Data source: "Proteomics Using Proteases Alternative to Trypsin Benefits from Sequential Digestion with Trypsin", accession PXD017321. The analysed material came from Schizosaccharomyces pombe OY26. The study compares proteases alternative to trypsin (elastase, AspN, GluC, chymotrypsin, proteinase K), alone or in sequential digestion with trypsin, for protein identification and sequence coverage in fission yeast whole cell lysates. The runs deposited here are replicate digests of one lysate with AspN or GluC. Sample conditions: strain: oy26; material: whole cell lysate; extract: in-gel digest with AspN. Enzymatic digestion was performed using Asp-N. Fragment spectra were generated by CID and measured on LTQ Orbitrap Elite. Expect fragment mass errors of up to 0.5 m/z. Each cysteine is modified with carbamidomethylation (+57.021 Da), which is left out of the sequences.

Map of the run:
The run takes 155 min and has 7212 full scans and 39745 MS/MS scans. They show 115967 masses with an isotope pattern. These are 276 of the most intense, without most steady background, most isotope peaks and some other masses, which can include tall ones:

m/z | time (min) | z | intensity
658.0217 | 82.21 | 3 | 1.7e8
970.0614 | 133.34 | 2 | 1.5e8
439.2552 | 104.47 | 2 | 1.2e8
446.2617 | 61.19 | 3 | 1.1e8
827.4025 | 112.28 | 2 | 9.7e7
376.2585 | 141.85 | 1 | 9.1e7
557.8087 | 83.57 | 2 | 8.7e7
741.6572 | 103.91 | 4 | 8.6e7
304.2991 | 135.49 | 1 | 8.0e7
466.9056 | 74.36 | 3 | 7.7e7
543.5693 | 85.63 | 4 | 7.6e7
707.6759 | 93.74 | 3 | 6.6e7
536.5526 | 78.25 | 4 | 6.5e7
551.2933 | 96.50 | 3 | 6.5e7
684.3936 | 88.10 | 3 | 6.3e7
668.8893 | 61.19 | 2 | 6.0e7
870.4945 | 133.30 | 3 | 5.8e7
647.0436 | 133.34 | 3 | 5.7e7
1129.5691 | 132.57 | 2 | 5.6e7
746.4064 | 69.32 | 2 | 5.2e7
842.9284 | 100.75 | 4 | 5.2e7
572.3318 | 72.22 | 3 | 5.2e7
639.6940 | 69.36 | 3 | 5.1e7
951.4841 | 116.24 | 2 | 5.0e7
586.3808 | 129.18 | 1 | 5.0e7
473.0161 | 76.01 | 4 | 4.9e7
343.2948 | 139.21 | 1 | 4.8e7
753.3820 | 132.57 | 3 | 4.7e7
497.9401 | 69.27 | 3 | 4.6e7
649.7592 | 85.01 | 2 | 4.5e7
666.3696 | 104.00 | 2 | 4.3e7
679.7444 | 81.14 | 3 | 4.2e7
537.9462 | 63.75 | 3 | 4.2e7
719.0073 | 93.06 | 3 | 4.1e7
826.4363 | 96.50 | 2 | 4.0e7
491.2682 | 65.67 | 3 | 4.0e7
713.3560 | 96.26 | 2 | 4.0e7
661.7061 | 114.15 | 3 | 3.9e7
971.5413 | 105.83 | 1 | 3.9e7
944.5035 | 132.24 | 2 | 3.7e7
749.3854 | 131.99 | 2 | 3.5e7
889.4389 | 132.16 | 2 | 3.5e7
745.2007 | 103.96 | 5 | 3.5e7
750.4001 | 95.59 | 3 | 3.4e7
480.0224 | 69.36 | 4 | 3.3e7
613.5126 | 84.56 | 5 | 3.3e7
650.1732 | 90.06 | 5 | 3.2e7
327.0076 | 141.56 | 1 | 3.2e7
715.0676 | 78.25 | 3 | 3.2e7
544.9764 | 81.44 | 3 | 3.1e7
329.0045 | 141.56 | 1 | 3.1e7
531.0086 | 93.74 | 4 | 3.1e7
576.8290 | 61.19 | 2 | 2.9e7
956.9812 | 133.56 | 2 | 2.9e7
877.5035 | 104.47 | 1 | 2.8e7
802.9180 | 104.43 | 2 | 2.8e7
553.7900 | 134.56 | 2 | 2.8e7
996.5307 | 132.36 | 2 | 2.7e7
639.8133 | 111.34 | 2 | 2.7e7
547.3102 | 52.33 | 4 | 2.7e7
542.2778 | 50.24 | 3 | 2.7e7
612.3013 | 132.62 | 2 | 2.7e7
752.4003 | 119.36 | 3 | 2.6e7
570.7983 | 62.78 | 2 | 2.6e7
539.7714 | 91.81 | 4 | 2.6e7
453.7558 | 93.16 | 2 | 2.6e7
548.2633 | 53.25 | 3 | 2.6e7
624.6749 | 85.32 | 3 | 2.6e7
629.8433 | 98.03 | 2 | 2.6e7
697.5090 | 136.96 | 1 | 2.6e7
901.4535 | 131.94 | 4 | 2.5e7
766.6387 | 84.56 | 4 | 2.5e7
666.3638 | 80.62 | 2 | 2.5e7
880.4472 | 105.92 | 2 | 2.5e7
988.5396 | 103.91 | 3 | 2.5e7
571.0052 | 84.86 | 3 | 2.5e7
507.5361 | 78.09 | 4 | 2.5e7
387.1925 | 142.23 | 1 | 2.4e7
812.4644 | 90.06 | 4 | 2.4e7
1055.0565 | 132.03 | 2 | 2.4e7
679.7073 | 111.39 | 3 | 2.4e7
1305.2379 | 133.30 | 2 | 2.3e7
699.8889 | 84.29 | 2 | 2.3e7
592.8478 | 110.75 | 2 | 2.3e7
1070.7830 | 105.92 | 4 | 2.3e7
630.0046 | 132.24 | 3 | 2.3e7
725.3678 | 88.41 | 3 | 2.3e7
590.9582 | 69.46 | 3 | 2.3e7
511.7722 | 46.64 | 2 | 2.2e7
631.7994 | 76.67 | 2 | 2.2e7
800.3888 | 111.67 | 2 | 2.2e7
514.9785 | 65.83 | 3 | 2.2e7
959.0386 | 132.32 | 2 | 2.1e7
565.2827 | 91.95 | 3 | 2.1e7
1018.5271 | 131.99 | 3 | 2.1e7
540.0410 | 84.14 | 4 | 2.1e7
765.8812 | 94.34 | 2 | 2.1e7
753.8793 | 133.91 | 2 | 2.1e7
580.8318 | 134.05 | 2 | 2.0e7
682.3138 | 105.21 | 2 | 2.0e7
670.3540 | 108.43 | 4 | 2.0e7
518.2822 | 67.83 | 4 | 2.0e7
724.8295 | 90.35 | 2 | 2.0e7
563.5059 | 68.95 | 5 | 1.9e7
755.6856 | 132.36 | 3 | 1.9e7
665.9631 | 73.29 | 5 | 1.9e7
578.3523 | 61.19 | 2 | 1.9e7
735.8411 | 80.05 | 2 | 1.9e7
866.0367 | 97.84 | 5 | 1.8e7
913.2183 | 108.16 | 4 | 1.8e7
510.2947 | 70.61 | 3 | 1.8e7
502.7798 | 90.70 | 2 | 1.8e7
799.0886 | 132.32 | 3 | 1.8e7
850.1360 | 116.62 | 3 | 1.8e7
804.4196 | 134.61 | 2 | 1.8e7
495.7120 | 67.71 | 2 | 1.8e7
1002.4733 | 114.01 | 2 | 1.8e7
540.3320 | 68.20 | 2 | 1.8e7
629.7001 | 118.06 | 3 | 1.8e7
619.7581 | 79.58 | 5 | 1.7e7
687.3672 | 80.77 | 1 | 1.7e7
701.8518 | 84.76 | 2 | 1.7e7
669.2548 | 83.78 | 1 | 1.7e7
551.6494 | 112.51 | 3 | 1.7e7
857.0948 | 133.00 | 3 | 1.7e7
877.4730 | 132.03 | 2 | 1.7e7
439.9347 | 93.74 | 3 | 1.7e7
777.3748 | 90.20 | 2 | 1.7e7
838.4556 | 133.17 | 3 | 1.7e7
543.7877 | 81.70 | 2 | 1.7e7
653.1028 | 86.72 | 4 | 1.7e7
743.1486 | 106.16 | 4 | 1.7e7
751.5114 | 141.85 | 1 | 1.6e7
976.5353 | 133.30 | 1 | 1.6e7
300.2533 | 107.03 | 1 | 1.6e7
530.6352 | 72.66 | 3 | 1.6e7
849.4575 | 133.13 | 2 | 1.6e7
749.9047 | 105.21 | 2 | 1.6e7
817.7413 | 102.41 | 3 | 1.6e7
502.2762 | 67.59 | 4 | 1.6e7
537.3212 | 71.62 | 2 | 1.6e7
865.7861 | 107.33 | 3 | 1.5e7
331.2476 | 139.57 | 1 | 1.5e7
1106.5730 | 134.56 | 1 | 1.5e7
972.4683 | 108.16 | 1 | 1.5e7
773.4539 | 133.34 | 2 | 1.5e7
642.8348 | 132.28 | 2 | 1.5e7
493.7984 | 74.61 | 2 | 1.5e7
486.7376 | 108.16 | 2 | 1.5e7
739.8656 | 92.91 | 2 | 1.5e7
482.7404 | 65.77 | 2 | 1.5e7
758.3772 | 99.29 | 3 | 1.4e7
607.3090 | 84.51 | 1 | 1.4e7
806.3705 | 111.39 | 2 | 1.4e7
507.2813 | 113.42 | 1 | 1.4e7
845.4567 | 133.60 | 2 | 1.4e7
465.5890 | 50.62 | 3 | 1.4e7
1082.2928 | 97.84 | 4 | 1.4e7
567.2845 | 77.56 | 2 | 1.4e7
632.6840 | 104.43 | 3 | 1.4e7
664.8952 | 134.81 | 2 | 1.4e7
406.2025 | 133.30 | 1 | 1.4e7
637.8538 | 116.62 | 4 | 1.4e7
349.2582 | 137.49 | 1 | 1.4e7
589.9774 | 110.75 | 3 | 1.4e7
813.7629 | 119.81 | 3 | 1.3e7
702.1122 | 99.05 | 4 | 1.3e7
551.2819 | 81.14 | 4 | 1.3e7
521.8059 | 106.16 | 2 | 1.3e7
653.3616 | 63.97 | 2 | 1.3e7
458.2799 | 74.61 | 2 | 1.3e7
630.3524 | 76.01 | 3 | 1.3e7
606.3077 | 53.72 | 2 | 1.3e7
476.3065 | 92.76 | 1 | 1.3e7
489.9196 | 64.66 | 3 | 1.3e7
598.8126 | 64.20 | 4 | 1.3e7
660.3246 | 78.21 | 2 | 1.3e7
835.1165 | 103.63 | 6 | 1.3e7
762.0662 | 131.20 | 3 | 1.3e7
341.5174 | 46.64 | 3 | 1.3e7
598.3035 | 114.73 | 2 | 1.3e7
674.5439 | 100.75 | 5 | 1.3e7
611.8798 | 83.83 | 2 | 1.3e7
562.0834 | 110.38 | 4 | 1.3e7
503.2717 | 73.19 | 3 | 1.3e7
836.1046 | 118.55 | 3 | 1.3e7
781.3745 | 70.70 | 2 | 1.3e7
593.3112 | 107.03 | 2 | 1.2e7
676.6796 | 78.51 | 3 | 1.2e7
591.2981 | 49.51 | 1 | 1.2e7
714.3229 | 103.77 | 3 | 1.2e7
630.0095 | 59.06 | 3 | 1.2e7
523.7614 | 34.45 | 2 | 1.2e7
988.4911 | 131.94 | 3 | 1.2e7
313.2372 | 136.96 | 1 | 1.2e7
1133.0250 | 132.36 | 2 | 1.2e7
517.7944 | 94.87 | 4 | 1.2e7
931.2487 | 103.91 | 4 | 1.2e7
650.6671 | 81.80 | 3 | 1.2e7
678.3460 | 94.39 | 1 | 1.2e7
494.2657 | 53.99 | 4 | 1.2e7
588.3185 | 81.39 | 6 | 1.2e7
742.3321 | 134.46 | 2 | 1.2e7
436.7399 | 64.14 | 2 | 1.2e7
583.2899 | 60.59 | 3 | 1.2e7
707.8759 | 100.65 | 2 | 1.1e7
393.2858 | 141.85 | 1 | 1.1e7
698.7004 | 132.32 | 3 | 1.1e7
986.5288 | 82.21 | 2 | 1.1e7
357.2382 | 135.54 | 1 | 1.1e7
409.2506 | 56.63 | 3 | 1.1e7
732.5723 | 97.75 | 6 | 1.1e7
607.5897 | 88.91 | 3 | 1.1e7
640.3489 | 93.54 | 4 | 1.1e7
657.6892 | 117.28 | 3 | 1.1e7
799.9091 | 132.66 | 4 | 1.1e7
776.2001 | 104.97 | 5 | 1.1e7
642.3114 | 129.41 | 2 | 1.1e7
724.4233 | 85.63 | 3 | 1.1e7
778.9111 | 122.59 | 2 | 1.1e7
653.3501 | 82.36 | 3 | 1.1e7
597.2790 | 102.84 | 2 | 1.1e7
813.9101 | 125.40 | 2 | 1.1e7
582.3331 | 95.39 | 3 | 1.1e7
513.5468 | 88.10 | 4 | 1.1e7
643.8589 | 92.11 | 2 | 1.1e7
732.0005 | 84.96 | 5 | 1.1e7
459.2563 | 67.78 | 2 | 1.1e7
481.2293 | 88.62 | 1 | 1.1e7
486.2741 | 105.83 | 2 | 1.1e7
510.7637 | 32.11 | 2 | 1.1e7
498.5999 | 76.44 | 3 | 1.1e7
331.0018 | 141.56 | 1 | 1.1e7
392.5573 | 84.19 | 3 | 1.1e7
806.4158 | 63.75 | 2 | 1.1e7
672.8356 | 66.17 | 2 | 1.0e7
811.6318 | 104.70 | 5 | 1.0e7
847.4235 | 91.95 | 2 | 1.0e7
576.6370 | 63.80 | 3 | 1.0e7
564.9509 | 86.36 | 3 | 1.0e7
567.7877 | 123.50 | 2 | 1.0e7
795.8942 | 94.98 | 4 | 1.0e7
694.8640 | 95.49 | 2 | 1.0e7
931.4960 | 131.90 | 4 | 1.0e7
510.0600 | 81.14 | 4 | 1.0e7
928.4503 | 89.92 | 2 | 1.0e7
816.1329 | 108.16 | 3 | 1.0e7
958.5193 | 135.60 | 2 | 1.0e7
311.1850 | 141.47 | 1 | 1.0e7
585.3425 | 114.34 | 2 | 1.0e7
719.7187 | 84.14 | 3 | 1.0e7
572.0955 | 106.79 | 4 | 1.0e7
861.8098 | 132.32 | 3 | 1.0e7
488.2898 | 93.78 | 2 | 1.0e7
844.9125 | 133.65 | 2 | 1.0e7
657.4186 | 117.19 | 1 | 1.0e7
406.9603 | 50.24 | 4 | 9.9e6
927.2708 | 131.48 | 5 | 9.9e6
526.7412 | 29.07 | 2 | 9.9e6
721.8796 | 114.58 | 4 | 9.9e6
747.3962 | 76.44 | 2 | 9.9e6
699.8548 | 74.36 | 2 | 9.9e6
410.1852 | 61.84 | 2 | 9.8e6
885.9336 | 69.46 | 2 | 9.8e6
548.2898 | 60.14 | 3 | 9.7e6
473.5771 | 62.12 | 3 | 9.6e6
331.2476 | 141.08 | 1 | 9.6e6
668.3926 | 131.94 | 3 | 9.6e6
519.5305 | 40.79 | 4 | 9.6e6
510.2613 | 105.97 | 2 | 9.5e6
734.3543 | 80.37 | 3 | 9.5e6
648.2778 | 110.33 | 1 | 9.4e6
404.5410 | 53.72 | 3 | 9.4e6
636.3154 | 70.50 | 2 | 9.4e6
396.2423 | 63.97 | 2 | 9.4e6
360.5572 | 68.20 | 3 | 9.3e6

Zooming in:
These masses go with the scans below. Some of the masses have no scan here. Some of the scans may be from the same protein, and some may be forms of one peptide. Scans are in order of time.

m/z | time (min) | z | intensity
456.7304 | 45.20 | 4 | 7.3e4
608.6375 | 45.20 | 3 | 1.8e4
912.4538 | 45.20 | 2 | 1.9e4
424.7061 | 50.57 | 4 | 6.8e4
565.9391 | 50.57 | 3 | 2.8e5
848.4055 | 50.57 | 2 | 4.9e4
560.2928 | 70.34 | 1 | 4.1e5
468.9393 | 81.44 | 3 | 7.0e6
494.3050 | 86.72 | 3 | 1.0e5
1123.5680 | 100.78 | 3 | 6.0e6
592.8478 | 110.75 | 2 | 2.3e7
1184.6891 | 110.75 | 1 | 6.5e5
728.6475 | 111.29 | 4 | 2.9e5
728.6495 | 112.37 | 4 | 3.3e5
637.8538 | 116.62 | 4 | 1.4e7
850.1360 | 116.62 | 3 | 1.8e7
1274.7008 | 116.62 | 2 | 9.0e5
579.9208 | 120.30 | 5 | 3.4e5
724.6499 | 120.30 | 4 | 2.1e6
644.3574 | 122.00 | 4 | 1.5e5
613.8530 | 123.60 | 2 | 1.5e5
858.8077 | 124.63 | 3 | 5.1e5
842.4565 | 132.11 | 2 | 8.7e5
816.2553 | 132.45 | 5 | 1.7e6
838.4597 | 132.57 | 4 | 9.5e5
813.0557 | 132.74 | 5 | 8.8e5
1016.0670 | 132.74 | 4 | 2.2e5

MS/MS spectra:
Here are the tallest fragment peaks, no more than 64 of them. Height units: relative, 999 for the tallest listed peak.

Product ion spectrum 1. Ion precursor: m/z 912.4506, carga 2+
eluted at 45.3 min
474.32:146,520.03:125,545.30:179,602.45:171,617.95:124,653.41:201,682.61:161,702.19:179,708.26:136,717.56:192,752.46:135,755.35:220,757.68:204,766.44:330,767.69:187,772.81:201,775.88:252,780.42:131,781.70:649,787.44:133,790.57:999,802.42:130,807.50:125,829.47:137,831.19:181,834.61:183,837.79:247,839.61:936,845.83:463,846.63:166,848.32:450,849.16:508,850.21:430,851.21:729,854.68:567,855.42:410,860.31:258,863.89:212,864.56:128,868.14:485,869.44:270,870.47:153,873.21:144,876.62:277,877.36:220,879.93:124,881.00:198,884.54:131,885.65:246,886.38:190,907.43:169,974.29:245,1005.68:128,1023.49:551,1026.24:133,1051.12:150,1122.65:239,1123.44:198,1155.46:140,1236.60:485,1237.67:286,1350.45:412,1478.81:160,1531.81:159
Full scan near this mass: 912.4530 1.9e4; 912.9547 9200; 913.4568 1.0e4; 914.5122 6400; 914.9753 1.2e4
Fragment assignments: y(4) 474.32; y(5) 545.30; b(7) 702.19; y(15)++ 790.57; y(7) 807.50; b(16)++ 839.61; y(16)++ 855.42; y(8)-NH3 877.36; y(9) 1023.49; y(10) 1122.65; y(11) 1236.60; y(11) 13C 1237.67; b(13) 1350.45; b(14) 1478.81
Rank 1: DEAGSKNVESMMAKAKK
Probability: 0.99
Alternatives: none close
Protein: Phosphoglycerate kinase (pgk1, O60101)

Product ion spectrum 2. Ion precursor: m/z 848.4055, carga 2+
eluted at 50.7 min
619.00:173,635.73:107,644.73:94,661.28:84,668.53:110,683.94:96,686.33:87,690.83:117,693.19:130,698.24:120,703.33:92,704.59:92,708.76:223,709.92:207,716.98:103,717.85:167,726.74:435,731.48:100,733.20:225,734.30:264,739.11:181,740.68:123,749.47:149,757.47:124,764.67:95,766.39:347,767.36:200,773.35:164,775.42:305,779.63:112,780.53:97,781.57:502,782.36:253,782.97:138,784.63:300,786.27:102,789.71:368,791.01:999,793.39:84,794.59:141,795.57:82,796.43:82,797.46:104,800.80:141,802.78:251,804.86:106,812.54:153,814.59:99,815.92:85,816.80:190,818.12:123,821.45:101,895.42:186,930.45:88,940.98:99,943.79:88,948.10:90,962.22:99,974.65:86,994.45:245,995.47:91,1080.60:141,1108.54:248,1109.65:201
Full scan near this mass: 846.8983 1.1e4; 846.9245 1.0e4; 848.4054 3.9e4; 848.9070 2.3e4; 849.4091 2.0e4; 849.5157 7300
Relative to scan 1, this peptide measures about 128.09 Da lighter. Moved by the same mass, divided by the ion's charge: scan 1's b(16)++ to 775.42 (b(15)++ here), y(9) to 895.42 (y(8) here), y(10) to 994.45 (y(9) here), y(11) to 1108.54 (y(10) here), y(15)++ to 726.74 (y(14)++ here).
Fragment assignments: y(14)++ 726.74; y(7) 766.39; y(7) 13C 767.36; b(15)++ 775.42; y(15)++ 791.01; y(8) 895.42; b(9) 930.45; y(9) 994.45; y(9) 13C 995.47; y(10) 1108.54; y(10) 13C 1109.65
Rank 1: DEAGSKNVESMMAKAK
Probability: 0.99
Alternatives: none close
Protein: Phosphoglycerate kinase (pgk1, O60101)

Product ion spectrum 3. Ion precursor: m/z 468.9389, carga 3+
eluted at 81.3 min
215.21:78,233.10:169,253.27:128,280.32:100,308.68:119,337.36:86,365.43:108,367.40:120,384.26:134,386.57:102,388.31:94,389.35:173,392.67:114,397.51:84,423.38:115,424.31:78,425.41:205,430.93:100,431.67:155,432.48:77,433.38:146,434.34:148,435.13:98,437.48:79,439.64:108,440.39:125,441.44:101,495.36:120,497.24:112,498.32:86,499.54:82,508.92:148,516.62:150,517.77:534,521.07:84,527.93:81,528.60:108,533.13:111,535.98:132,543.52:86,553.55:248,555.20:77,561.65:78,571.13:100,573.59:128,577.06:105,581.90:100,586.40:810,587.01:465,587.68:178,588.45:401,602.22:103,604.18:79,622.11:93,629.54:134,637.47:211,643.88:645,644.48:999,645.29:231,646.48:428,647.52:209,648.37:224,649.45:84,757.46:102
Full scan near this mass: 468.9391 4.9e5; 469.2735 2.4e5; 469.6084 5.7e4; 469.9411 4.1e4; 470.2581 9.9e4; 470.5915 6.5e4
Fragment assignments: y(3) 389.35; b(4) 440.39; b(5) 497.24; b(9)++ 508.92; b(11)++ 637.47; b(6) 644.48; b(6) 13C 645.29; y(5) 648.37; y(5) 13C 649.45; b(7) 757.46
Rank 1: PRVSGFLMKKEL
Probability: 0.99
Alternatives: none close
Protein: Phosphoglycerate kinase (pgk1, O60101)

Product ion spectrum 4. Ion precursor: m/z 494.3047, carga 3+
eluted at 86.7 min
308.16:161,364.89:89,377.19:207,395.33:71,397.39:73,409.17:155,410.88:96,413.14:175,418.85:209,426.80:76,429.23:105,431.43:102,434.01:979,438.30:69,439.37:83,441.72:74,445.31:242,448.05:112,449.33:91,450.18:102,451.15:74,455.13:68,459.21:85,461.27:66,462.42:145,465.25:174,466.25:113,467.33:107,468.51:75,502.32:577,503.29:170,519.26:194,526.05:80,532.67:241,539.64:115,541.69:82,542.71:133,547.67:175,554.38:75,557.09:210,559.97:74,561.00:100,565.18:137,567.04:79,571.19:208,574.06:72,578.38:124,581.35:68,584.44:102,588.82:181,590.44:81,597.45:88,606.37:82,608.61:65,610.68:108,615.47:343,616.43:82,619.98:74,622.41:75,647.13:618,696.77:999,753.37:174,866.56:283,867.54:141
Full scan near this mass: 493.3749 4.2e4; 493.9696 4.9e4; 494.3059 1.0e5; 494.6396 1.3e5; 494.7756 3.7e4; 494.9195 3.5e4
Fragment assignments: b(3)-NH3 or y(7)++ 308.16; y(8)++ 364.89; b(7)++ 377.19; b(8)++ 434.01; y(5) 445.31; y(6) 502.32; y(6) 13C 503.29; y(7) 615.47; y(7) 13C 616.43; b(13)++ 647.13; b(14)++ 696.77; b(7) 753.37; b(8) 866.56; b(8) 13C 867.54
Rank 1: PARPFLAILGGAKVA
Probability: 0.99
Alternatives: none close
Protein: Phosphoglycerate kinase (pgk1, O60101)

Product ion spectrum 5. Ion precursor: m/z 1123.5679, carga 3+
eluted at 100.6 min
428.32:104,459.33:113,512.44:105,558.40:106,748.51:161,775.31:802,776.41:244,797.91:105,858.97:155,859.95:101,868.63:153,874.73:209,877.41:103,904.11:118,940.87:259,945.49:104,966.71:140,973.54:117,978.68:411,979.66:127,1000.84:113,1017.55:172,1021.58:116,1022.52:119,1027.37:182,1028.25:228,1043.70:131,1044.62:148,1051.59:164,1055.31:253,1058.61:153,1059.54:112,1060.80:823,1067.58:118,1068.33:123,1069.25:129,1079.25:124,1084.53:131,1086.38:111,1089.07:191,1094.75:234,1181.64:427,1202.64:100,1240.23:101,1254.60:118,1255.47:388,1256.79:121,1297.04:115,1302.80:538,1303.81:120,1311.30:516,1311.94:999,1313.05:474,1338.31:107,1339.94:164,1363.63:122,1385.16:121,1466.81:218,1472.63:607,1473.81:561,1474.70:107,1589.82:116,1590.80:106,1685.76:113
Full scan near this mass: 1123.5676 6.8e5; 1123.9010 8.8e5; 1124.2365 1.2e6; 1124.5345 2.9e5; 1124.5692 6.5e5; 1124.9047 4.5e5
Fragment assignments: y(7) 748.51; b(15)++ 775.31; b(24)+++ 874.73; b(10) or b(19)++ 1017.55; b(28)+++ 1027.37; b(23)++ 1254.60; b(24)++ 1311.30; b(27)++ 1466.81; b(29)++ 1589.82
Rank 1: DEAGSKNVESMMAKAKKNNVEVFLPVDFVTA
Probability: 0.60
Alternatives: none close
Protein: Phosphoglycerate kinase (pgk1, O60101), if the peptide is right

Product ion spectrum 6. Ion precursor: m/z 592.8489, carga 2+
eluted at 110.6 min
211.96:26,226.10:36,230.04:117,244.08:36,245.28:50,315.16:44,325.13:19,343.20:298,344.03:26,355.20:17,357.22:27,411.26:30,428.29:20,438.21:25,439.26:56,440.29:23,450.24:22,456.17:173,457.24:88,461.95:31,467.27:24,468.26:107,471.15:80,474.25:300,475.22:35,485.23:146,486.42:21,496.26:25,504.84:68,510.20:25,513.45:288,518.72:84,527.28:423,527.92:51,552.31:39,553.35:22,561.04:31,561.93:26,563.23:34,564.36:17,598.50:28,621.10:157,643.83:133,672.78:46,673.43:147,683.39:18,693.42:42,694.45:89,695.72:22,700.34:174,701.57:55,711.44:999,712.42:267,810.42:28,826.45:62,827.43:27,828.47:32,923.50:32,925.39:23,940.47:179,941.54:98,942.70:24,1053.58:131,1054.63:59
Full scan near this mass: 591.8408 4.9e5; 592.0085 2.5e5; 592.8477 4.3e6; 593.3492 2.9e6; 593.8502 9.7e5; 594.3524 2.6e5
Fragment assignments: b(2)-H2O 226.10; b(2) 244.08; y(2) 245.28; b(3) 357.22; y(4)-H2O 456.17; b(4)-H2O 467.27; b(4)-NH3 468.26; y(4) 474.25; y(4) 13C 475.22; b(4) 485.23; b(4) 13C 486.42; b(9)++ 527.28; b(6)-H2O 693.42; b(6)-NH3 694.45; y(6) 700.34; b(6) 711.44; b(6) 13C 712.42; y(7)-H2O 810.42; b(7) 826.45; b(7) 13C 827.43; y(7) 828.47; b(8) 940.47; y(8) 941.54; y(8) 13C 942.70; b(9) 1053.58; b(9) 13C 1054.63
Rank 1: DKIQLIDNLL
Probability: 0.99
Alternatives: none close
Protein: Phosphoglycerate kinase (pgk1, O60101)

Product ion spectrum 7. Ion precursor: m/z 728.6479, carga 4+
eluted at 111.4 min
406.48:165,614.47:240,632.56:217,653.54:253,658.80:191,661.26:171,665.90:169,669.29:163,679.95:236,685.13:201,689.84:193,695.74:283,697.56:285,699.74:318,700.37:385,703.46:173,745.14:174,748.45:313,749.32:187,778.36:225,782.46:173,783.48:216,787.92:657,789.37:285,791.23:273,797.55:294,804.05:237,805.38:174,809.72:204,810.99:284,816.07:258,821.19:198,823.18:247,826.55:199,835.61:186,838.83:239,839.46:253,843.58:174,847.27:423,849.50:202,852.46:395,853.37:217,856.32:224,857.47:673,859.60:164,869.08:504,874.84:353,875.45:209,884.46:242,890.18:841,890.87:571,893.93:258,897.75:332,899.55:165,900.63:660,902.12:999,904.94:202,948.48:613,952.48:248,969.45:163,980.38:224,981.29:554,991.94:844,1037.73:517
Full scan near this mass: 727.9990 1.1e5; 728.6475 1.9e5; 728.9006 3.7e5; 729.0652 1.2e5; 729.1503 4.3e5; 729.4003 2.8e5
Fragment assignments: y(7) 748.45; y(7) 13C 749.32; b(7) 839.46; y(15)++ 843.58; y(8) 847.27; y(23)+++ 857.47; y(24)+++ 890.18; y(17)++ 900.63; b(8) 952.48
Rank 1: DKVNRLIICGGMAFTFLKVLNGM(+15.99)KIG
Probability: 0.90
Alternatives: DKVNRLIICGGM(+15.99)AFTFLKVLNGMKIG (0.10)
Positional isomers that this scan does not fully resolve.
Protein: Phosphoglycerate kinase (pgk1, O60101)

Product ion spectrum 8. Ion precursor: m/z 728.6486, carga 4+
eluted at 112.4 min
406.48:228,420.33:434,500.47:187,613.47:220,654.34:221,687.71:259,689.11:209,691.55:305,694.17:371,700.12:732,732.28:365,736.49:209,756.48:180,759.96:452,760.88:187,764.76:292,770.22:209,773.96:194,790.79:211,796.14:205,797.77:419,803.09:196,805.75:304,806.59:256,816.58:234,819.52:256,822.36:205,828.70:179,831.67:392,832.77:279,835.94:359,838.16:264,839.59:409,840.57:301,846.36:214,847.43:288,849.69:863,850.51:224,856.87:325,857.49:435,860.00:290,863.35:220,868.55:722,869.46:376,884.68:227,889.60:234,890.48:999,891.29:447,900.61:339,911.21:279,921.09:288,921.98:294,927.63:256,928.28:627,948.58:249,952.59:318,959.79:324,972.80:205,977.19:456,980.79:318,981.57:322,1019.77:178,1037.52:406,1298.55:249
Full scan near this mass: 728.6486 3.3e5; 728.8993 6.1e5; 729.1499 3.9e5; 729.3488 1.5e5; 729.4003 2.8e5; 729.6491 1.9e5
Same precursor as scan 7. A modification may sit on another residue here, which would move the fragments between the two sites. The peaks in common include that scan's b(7), b(8), y(17)++, y(23)+++ and y(24)+++.
Fragment assignments: b(7)++ 420.33; b(5) 613.47; y(18)+++ 654.34; b(12)++ 687.71; y(7) 732.28; y(14)++ 770.22; y(22)+++ 819.52; b(22)+++ or b(7)-NH3 822.36; y(8) 831.67; b(15)-H2O++ 838.16; b(7) 839.59; b(15)++ 847.43; y(23)+++ 857.49; y(24)+++ 890.48; y(17)++ 900.61; b(8) 952.59; y(9) 959.79; b(17)++ 977.19; y(18)++ 980.79; y(19)++ 1037.52; b(23)++ 1298.55
Rank 1: DKVNRLIICGGM(+15.99)AFTFLKVLNGMKIG
Probability: 0.98
Alternatives: none close
Protein: Phosphoglycerate kinase (pgk1, O60101)

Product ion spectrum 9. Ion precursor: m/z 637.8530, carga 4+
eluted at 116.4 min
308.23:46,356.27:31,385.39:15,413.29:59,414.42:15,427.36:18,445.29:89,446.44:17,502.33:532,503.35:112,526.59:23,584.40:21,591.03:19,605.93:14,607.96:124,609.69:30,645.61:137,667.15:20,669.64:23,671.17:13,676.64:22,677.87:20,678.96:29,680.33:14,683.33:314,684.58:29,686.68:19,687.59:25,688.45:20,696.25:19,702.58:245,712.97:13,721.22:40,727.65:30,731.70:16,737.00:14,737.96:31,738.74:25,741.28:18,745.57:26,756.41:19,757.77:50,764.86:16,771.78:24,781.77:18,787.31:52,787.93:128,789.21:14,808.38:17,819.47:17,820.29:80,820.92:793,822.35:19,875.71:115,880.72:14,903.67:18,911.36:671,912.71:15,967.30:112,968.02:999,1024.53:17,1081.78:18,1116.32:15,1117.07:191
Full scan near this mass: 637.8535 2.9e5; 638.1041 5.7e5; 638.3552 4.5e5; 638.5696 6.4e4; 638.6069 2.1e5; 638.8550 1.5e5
Relative to scan 4, the neutral mass is about 1067.49 Da heavier. Recurring here: scan 4's y(5) and y(6). Moved by the same mass, divided by the ion's charge: that scan's b(7)++ to 911.36 (b(16)++ here), b(8)++ to 967.30 (b(17)++ here).
Fragment assignments: y(7)++ 308.23; b(7)++ 413.29; y(5) 445.29; y(5) 13C 446.44; y(6) 502.33; y(6) 13C 503.35; b(16)+++ 607.96; b(17)+++ 645.61; b(18)+++ 683.33; b(13)++ 745.57; y(22)+++ 757.77; b(23)+++ 820.92; b(15)++ 875.71; b(16)++ 911.36; b(17)++ 967.30; b(21)++ 1117.07
Rank 1: DYFSKALENPARPFLAILGGAKVA
Probability: 0.99
Alternatives: none close
Protein: Phosphoglycerate kinase (pgk1, O60101)

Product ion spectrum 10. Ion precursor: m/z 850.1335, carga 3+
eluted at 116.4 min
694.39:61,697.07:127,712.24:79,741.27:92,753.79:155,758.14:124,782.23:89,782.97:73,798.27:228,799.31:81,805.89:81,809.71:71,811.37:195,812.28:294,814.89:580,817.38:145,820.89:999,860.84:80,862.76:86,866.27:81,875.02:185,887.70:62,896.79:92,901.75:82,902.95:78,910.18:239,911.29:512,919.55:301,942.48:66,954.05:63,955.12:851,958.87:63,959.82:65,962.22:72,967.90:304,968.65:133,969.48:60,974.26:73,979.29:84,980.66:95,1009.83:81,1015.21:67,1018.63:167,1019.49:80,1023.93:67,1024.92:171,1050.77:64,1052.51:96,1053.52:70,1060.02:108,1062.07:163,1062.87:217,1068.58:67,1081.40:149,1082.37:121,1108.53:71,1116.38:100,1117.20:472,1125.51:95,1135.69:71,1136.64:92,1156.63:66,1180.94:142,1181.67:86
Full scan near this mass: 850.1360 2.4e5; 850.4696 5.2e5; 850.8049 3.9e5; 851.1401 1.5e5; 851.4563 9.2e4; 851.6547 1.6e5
Against scan 4, this peptide measures about 1067.49 Da heavier. Shifted by that mass, divided by the ion's charge: scan 4's b(7)++ to 911.29 (b(16)++ here), b(8)++ to 967.90 (b(17)++ here), b(13)++ to 1180.94 (b(22)++ here).
Fragment assignments: b(6)-H2O 694.39; b(12)++ 697.07; b(6) 712.24; y(15)++ 741.27; y(16)++ 798.27; b(23)+++ 820.89; y(17)++ 862.76; b(16)++ 911.29; b(17)++ 967.90; y(20)++ 1018.63; b(19)++ 1052.51; y(21)++ 1062.07; b(9) 1068.58; b(20)++ 1081.40; y(22)++ 1135.69; y(12) 1156.63; b(22)++ 1180.94
Rank 1: DYFSKALENPARPFLAILGGAKVA
Probability: 0.99
Alternatives: none close
Protein: Phosphoglycerate kinase (pgk1, O60101)

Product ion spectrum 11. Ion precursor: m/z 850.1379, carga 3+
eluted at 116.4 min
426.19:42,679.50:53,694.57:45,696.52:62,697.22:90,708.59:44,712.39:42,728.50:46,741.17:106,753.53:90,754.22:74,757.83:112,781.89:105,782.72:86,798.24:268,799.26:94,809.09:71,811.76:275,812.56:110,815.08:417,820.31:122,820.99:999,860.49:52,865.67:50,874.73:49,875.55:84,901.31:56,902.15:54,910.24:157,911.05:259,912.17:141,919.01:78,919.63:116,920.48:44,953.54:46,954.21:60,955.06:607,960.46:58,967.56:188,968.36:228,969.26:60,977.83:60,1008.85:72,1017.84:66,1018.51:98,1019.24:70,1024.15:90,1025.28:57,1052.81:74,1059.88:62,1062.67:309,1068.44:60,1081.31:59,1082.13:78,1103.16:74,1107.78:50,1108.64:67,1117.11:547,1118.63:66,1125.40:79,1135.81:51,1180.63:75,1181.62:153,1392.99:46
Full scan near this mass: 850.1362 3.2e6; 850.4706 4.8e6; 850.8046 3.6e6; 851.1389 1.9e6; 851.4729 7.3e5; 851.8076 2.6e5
Same neutral mass as scan 9, at another charge and at about the same time. Recurring here: that scan's b(15)++, b(16)++, b(17)++ and y(22)+++.
Fragment assignments: b(3) 426.19; b(12)++ 697.22; b(6) 712.39; y(8) 728.50; y(15)++ 741.17; y(22)+++ 757.83; y(16)++ 798.24; y(23)+++ 811.76; b(15)++ 875.55; y(18)-H2O++ 910.24; b(16)++ 911.05; y(18)++ 919.01; y(19)++ 955.06; b(17)++ 967.56; y(20)++ 1018.51; b(18)++ 1024.15; b(19)++ 1052.81; b(9) 1068.44; b(20)++ 1081.31; y(22)++ 1135.81; b(22)++ 1180.63
Rank 1: DYFSKALENPARPFLAILGGAKVA
Probability: 0.99
Alternatives: none close
Protein: Phosphoglycerate kinase (pgk1, O60101)

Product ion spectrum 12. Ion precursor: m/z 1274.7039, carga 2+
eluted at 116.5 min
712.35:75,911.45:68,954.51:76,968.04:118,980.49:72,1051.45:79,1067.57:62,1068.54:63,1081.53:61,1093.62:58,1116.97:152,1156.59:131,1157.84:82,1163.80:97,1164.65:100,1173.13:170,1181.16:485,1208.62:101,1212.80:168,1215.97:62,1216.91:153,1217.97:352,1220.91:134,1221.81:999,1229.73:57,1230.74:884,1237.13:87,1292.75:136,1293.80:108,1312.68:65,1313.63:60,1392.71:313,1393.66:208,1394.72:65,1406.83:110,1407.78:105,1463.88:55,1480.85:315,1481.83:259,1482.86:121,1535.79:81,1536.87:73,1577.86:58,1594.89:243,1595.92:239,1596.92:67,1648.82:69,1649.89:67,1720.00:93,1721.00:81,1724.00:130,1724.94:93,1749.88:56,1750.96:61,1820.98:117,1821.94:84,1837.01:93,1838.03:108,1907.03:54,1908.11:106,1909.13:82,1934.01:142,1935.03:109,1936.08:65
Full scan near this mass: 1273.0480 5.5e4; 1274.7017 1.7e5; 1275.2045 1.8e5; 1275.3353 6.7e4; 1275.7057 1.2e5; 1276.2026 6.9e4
The same neutral mass as scan 10, at another charge and at about the same time. Recurring here: that scan's b(6), b(9) and y(12).
Fragment assignments: b(6) 712.35; b(9)-NH3 1051.45; b(9) 1068.54; y(12) 1156.59; a(11) 1208.62; y(13) 1312.68; y(13) 13C 1313.63; b(12) 1392.71; b(12) 13C 1393.66; y(15)-NH3 1463.88; y(15) 1480.85; y(15) 13C 1481.83; y(16)-NH3 1577.86; y(16) 1594.89; y(16) 13C 1595.92; y(17) 1724.00; y(17) 13C 1724.94; b(15) 1749.88; b(15) 13C 1750.96; b(16) 1820.98; b(16) 13C 1821.94; y(18) 1837.01; y(18) 13C 1838.03; y(19) 1908.11; y(19) 13C 1909.13; b(17) 1934.01; b(17) 13C 1935.03
Rank 1: DYFSKALENPARPFLAILGGAKVA
Probability: 0.99
Alternatives: none close
Protein: Phosphoglycerate kinase (pgk1, O60101)

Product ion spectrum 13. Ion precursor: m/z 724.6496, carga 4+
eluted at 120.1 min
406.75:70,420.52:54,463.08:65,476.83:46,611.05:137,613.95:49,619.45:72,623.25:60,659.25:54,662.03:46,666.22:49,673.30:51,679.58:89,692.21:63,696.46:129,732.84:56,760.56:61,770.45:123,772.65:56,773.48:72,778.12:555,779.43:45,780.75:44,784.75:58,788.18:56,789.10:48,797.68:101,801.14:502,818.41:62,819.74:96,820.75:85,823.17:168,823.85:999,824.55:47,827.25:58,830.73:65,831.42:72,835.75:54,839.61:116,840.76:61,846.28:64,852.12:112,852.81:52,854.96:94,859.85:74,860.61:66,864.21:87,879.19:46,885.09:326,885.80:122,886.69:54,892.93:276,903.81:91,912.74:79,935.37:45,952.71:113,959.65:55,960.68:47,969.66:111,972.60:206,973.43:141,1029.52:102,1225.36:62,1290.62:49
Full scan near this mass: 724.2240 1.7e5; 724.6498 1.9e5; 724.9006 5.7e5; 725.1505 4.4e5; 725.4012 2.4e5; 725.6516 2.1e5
Against scan 7, this peptide measures about 15.99 Da lighter. Shared peaks include scan 7's b(7) and b(8). Moved by the same mass, divided by the ion's charge: scan 7's y(8) to 831.42, y(15)++ to 835.75, y(17)++ to 892.93, y(23)+++ to 852.12, y(24)+++ to 885.09.
Fragment assignments: y(6) 619.45; b(12)++ 679.58; y(8) 831.42; y(15)++ 835.75; b(7) 839.61; b(7) 13C 840.76; y(23)+++ 852.12; y(16)++ 864.21; y(24)+++ 885.09; y(17)++ 892.93; b(8) 952.71; y(9) 959.65; y(18)++ 972.60; y(19)++ 1029.52
Rank 1: DKVNRLIICGGMAFTFLKVLNGMKIG
Probability: 0.99
Alternatives: none close
Protein: Phosphoglycerate kinase (pgk1, O60101)

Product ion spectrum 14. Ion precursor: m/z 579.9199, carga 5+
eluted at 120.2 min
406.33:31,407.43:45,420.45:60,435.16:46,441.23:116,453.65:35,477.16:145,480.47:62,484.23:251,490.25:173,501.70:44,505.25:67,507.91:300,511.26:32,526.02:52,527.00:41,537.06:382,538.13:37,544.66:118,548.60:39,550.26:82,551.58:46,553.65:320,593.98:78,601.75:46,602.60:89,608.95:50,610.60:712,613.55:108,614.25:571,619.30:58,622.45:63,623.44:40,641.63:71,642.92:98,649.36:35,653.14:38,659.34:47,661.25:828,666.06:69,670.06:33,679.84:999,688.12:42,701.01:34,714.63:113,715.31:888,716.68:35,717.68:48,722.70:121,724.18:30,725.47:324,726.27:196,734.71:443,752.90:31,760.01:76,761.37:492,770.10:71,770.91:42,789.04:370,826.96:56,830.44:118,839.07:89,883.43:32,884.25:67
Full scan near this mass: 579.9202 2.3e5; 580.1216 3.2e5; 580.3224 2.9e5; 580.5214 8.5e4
Fragment assignments: b(13)+++ or b(8)++ 477.16; y(5) 505.25; y(6) 619.30; b(13)++ 714.63; y(13)++ 734.71; b(15)++ 839.07
Rank 1: DKVNRLIICGGMAFTFLKVLNGMKIG
Probability: 0.90
Alternatives: none close
Protein: Phosphoglycerate kinase (pgk1, O60101)

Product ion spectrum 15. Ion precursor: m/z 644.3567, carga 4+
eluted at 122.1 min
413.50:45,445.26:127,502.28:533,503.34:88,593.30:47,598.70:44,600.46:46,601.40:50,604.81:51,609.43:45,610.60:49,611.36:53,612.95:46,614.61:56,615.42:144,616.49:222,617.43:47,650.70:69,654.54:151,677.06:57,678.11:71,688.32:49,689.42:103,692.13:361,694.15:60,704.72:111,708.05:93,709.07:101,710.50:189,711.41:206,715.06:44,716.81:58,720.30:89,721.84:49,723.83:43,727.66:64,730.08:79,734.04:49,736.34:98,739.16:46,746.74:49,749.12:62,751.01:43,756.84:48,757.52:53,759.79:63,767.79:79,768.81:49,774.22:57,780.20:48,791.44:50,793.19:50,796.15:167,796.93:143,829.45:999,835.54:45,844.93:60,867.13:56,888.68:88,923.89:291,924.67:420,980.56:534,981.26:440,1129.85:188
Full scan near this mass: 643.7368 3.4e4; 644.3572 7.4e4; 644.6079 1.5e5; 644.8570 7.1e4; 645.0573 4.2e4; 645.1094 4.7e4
Against scan 9, the neutral mass is about 26.01 Da heavier. The peaks in common include that scan's y(5) and y(6). Moved by the same mass, divided by the ion's charge: scan 9's b(15)++ to 888.68, b(16)++ to 923.89, b(16)+++ to 616.49, b(21)++ to 1129.85, b(23)+++ to 829.45.
Fragment assignments: y(5) 445.26; y(6) 502.28; y(6) 13C 503.34; y(7) 615.42; b(16)+++ 616.49; b(18)+++ or y(14)++ 692.13; y(8)-NH3 711.41; b(6)-H2O 720.30; b(22)+++ 796.15; b(23)+++ 829.45; b(15)++ 888.68; b(16)++ 923.89; b(8) or b(17)++ 980.56; b(21)++ 1129.85
Rank 1: (+26.02)-DYFSKALENPARPFLAILGGAKVA
Probability: 0.65
Alternatives: none close
Protein: Phosphoglycerate kinase (pgk1, O60101), if the peptide is right

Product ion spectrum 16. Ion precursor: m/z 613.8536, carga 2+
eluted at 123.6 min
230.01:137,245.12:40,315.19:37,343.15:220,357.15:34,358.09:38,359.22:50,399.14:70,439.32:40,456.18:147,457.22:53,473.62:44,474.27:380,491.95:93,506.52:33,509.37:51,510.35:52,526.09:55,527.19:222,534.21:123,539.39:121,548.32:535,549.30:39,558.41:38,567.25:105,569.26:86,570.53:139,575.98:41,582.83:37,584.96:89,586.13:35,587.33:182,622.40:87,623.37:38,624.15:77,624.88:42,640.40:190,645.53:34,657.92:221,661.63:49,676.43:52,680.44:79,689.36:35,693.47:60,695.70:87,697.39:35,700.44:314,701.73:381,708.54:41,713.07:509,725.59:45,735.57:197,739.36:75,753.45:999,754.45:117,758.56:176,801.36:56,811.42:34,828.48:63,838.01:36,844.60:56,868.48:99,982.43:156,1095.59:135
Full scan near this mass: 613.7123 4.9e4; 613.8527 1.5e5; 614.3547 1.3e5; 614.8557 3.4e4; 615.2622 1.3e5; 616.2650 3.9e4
Relative to scan 6, this peptide measures about 42.01 Da heavier. Recurring here: scan 6's y(2), y(4), y(6) and y(7). Moved by the same mass: that scan's b(3) to 399.14, b(4) to 527.19, b(6) to 753.45, b(7) to 868.48, b(8) to 982.43.
Fragment assignments: y(2) 245.12; y(3) 359.22; b(3) 399.14; y(4)-H2O 456.18; y(4) 474.27; b(8)++ 491.95; b(4)-H2O 509.37; b(4)-NH3 510.35; b(4) 527.19; b(9)++ 548.32; y(5)-H2O 569.26; y(5) 587.33; b(5)-H2O 622.40; b(5) 640.40; y(6) 700.44; b(6) 753.45; b(6) 13C 754.45; y(7)-NH3 811.42; y(7) 828.48; b(7) 868.48; b(8) 982.43; b(9) 1095.59
Rank 1: (+42.01)-DKIQLIDNLL
Probability: 0.85
Alternatives: none close
Protein: Phosphoglycerate kinase (pgk1, O60101)

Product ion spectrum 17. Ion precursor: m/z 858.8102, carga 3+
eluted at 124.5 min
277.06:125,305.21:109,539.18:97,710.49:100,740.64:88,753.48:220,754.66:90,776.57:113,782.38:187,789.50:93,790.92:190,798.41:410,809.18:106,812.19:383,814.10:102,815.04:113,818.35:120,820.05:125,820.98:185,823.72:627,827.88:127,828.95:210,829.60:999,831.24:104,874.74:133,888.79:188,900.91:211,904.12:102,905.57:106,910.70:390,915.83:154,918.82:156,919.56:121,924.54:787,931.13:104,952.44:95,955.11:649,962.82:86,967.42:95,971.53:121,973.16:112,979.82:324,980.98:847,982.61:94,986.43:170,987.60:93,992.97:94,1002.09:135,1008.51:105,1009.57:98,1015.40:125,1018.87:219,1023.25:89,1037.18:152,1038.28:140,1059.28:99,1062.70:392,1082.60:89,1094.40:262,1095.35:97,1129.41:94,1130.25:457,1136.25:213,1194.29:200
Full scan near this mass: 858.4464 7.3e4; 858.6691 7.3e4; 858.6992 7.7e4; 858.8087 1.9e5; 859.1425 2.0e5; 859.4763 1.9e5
Fragment assignments: a(2) 277.06; b(2) 305.21; b(4) 539.18; y(16)++ 798.41; y(23)+++ 812.19; b(23)+++ 829.60; b(15)++ 888.79; b(17)++ 980.98; y(20)++ 1018.87; b(18)++ 1037.18; b(9) or b(20)++ 1094.40
Rank 1: (+26.02)-DYFSKALENPARPFLAILGGAKVA
Probability: 0.35
Alternatives: none close
Protein: Phosphoglycerate kinase (pgk1, O60101), if the peptide is right

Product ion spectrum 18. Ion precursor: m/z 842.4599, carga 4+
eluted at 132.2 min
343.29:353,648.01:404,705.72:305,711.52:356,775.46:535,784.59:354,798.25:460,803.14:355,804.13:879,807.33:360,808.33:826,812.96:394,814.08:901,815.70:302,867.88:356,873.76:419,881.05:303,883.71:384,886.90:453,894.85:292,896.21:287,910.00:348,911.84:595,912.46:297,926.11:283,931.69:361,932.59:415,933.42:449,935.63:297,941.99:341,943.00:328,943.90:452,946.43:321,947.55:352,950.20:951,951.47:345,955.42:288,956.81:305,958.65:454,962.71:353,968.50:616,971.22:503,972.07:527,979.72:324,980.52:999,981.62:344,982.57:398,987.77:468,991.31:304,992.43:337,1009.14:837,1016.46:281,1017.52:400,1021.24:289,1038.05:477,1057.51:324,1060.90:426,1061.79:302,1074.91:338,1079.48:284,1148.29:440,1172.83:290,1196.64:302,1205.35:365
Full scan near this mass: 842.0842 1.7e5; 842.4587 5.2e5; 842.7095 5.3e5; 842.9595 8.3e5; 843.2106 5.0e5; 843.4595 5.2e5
Fragment assignments: b(3) 343.29; b(13)++ 784.59; b(8) 912.46; y(18)++ 980.52; y(27)+++ 1009.14; b(19)++ 1074.91; b(20)++ 1148.29
Rank 1: DNLLDKVNRLIICGGM(+15.99)AFTFLKVLNGMKIG
Probability: 0.45
Alternatives: DNLLDKVNRLIICGGMAFTFLKVLNGM(+15.99)KIG (0.45)
Positional isomers that this scan does not fully resolve.
Protein: Phosphoglycerate kinase (pgk1, O60101)

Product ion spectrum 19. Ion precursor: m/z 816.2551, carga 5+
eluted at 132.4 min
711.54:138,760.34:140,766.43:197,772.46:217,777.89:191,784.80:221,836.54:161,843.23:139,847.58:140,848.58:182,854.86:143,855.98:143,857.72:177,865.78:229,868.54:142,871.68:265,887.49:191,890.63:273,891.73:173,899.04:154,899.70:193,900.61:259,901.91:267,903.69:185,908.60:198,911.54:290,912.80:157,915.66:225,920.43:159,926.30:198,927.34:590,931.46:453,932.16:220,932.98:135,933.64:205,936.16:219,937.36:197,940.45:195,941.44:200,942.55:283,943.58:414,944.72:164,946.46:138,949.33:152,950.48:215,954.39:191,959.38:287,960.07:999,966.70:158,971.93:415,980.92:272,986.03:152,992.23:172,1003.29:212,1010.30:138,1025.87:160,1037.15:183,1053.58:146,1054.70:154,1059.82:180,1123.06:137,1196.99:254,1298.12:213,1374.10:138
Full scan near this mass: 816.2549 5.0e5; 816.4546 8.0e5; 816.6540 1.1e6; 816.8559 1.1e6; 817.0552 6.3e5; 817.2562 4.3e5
Against scan 6, this peptide measures about 2892.56 Da heavier. The peaks in common include that scan's b(6), b(8) and b(9).
Fragment assignments: b(6) 711.54; y(8) 847.58; b(8) 940.45; y(19)++ 1037.15; b(9) 1053.58; b(18)++ 1059.82; b(21)++ 1196.99
Rank 1: DKIQLIDNLLDKVNRLIICGGMAFTFLKVLNGM(+15.99)KIG
Probability: 0.60
Alternatives: DKIQLIDNLLDKVNRLIICGGM(+15.99)AFTFLKVLNGMKIG (0.30)
Positional isomers that this scan does not fully resolve.
Protein: Phosphoglycerate kinase (pgk1, O60101)

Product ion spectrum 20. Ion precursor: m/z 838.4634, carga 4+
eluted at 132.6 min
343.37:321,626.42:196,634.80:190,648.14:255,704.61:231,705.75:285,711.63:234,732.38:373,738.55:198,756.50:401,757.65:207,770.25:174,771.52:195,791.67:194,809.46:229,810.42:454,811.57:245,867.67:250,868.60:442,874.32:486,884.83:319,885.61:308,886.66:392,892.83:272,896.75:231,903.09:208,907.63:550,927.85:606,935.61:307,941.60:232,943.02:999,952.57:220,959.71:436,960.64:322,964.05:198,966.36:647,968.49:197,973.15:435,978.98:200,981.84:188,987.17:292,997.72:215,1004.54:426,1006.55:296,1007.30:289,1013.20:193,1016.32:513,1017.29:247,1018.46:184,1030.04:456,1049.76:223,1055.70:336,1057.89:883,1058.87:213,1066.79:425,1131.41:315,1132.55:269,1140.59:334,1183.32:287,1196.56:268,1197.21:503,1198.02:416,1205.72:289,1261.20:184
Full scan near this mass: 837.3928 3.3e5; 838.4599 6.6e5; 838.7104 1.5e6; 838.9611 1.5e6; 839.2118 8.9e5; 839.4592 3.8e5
Relative to scan 8, the neutral mass is about 439.26 Da heavier. Shared peaks include that scan's y(7), y(9) and y(14)++. Moved by the same mass, divided by the ion's charge: scan 8's b(15)++ to 1066.79 (b(19)++ here), y(22)+++ to 966.36 (y(26)+++ here).
Fragment assignments: b(3) 343.37; b(11)++ 648.14; b(12)++ 704.61; b(19)+++ 711.63; y(7) 732.38; y(14)++ 770.25; y(17)++ 892.83; y(25)+++ 927.85; y(9)-H2O 941.60; y(9) 959.71; y(9) 13C 960.64; y(26)+++ 966.36; b(18)-H2O++ 1007.30; b(18)++ 1016.32; b(19)++ 1066.79
Rank 1: DNLLDKVNRLIICGGMAFTFLKVLNGMKIG
Probability: 0.90
Alternatives: none close
Protein: Phosphoglycerate kinase (pgk1, O60101)

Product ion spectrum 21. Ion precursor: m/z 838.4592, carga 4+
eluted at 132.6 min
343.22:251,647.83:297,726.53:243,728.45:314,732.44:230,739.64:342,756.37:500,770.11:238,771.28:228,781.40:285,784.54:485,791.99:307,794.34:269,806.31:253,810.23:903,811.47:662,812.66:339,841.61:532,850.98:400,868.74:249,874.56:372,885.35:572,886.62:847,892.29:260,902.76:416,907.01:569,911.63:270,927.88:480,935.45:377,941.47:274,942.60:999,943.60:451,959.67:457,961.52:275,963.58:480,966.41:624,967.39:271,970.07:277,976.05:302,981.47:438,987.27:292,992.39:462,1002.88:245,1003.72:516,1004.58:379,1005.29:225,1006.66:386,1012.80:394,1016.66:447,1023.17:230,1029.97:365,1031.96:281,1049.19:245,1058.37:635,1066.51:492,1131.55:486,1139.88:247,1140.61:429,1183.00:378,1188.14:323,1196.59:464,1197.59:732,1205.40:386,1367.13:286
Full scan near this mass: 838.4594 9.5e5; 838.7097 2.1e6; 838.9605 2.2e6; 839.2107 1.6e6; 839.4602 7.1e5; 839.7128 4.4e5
The same precursor as scan 20 and at about the same time. Recurring here: scan 20's b(3), b(11)++, b(19)++, y(7), y(9), y(14)++ and y(25)+++.
Fragment assignments: b(3) 343.22; b(11)++ 647.83; y(7) 732.44; y(14)++ 770.11; b(7)-NH3 781.40; b(13)++ 784.54; b(15)++ 841.61; y(17)++ 892.29; b(16)++ 907.01; b(24)+++ 911.63; y(25)+++ 927.88; y(9)-H2O 941.47; b(17)++ 942.60; y(9) 959.67; y(27)+++ 1003.72; b(19)++ 1066.51; b(20)++ 1139.88; b(21)++ 1196.59; b(24)++ 1367.13
Rank 1: DNLLDKVNRLIICGGMAFTFLKVLNGMKIG
Probability: 0.90
Alternatives: none close
Protein: Phosphoglycerate kinase (pgk1, O60101)

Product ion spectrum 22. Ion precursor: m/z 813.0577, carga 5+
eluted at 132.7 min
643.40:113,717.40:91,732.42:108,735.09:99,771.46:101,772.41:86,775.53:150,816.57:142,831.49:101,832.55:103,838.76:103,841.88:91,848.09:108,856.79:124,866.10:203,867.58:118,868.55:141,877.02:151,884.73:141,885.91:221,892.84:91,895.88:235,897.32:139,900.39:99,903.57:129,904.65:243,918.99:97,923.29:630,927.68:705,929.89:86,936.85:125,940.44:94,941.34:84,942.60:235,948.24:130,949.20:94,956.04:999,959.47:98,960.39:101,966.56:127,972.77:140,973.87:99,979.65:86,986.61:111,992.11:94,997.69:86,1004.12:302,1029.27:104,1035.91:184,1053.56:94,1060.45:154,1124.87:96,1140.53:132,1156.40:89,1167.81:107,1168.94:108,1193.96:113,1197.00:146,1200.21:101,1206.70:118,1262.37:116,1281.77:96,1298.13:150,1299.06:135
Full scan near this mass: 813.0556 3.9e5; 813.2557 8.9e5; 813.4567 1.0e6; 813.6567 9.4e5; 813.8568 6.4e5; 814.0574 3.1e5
Compared with scan 20, the neutral mass is about 710.43 Da heavier. Shared peaks include that scan's y(7), y(9) and y(25)+++. Moved by the same mass: that scan's b(3) to 1053.56 (b(9) here).
Fragment assignments: y(7) 732.42; y(8) 831.49; y(25)+++ 927.68; b(8) 940.44; y(9) 959.47; y(18)++ 972.77; y(19)++ 1029.27; b(9) 1053.56; b(21)++ 1197.00; b(22)++ 1262.37; b(11) 1281.77
Rank 1: DKIQLIDNLLDKVNRLIICGGMAFTFLKVLNGMKIG
Probability: 0.90
Alternatives: none close
Protein: Phosphoglycerate kinase (pgk1, O60101)

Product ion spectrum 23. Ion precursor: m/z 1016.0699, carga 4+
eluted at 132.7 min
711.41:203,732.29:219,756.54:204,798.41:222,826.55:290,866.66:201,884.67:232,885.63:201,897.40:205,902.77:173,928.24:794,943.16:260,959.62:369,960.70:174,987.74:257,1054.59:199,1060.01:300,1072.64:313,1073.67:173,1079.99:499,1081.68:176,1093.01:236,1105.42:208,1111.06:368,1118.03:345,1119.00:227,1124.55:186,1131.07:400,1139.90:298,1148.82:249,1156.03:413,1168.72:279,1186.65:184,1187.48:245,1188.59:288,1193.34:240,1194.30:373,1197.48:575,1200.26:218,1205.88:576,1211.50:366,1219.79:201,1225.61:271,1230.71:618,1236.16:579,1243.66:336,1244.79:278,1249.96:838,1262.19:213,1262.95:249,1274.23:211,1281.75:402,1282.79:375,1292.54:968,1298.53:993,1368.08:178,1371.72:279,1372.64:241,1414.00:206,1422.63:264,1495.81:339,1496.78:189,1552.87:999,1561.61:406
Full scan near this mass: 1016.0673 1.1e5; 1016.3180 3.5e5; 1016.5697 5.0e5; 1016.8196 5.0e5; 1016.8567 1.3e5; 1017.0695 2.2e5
The same neutral mass as scan 22, at another charge and at about the same time. Recurring here: that scan's b(11), b(22)++, y(7) and y(9).
Fragment assignments: b(6) 711.41; y(7) 732.29; b(21)+++ or a(7) 798.41; b(7) 826.55; y(9) 959.62; y(9) 13C 960.70; y(10)-H2O 1054.59; b(18)++ 1060.01; y(10) 1072.64; y(10) 13C 1073.67; y(30)+++ 1118.03; b(19)++ 1139.90; b(31)+++ 1186.65; y(32)+++ 1193.34; y(11) 1219.79; b(22)++ 1262.19; b(11) 1281.75; b(11) 13C 1282.79; b(24)++ 1371.72; y(28)++ 1561.61
Rank 1: DKIQLIDNLLDKVNRLIICGGMAFTFLKVLNGMKIG
Probability: 0.90
Alternatives: none close
Protein: Phosphoglycerate kinase (pgk1, O60101)

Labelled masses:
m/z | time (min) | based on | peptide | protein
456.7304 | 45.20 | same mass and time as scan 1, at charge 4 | DEAGSKNVESMMAKAKK | pgk1
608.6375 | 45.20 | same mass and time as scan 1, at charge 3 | DEAGSKNVESMMAKAKK | pgk1
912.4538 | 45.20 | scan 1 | DEAGSKNVESMMAKAKK | pgk1
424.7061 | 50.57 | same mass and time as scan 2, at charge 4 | DEAGSKNVESMMAKAK | pgk1
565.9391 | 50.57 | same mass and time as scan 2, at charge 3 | DEAGSKNVESMMAKAK | pgk1
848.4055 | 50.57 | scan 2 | DEAGSKNVESMMAKAK | pgk1
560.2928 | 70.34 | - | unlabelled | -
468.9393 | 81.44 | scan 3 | PRVSGFLMKKEL | pgk1
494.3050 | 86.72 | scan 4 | PARPFLAILGGAKVA | pgk1
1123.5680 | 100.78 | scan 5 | DEAGSKNVESMMAKAKKNNVEVFLPVDFVTA (uncertain) | pgk1, if the peptide is right
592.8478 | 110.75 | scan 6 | DKIQLIDNLL | pgk1
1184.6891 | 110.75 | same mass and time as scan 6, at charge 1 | DKIQLIDNLL | pgk1
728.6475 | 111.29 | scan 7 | DKVNRLIICGGMAFTFLKVLNGM(+15.99)KIG (site uncertain) | pgk1
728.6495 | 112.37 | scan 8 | DKVNRLIICGGM(+15.99)AFTFLKVLNGMKIG | pgk1
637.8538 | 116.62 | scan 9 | DYFSKALENPARPFLAILGGAKVA | pgk1
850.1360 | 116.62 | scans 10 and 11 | DYFSKALENPARPFLAILGGAKVA | pgk1
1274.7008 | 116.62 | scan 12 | DYFSKALENPARPFLAILGGAKVA | pgk1
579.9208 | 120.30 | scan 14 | DKVNRLIICGGMAFTFLKVLNGMKIG | pgk1
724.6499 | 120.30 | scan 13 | DKVNRLIICGGMAFTFLKVLNGMKIG | pgk1
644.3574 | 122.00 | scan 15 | (+26.02)-DYFSKALENPARPFLAILGGAKVA (uncertain) | pgk1, if the peptide is right
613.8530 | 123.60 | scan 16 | (+42.01)-DKIQLIDNLL | pgk1
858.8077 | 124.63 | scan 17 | (+26.02)-DYFSKALENPARPFLAILGGAKVA (only a guess) | pgk1, if the peptide is right
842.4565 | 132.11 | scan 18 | DNLLDKVNRLIICGGM(+15.99)AFTFLKVLNGMKIG (site uncertain) | pgk1
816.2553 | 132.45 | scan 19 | DKIQLIDNLLDKVNRLIICGGMAFTFLKVLNGM(+15.99)KIG (site uncertain) | pgk1
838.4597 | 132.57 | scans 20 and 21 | DNLLDKVNRLIICGGMAFTFLKVLNGMKIG | pgk1
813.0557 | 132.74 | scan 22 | DKIQLIDNLLDKVNRLIICGGMAFTFLKVLNGMKIG | pgk1
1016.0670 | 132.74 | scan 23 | DKIQLIDNLLDKVNRLIICGGMAFTFLKVLNGMKIG | pgk1

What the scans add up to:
- Scans 1, 2, 3, 4, 6, 7, 8, 9, 10, 11, 12, 13, 14, 16, 18, 19, 20, 21, 22 and 23: 9 peptides of Phosphoglycerate kinase (pgk1, O60101). These scans cover residues 180-251 and 256-272 of its 414 residues. Scans 5, 15 and 17 may belong here too.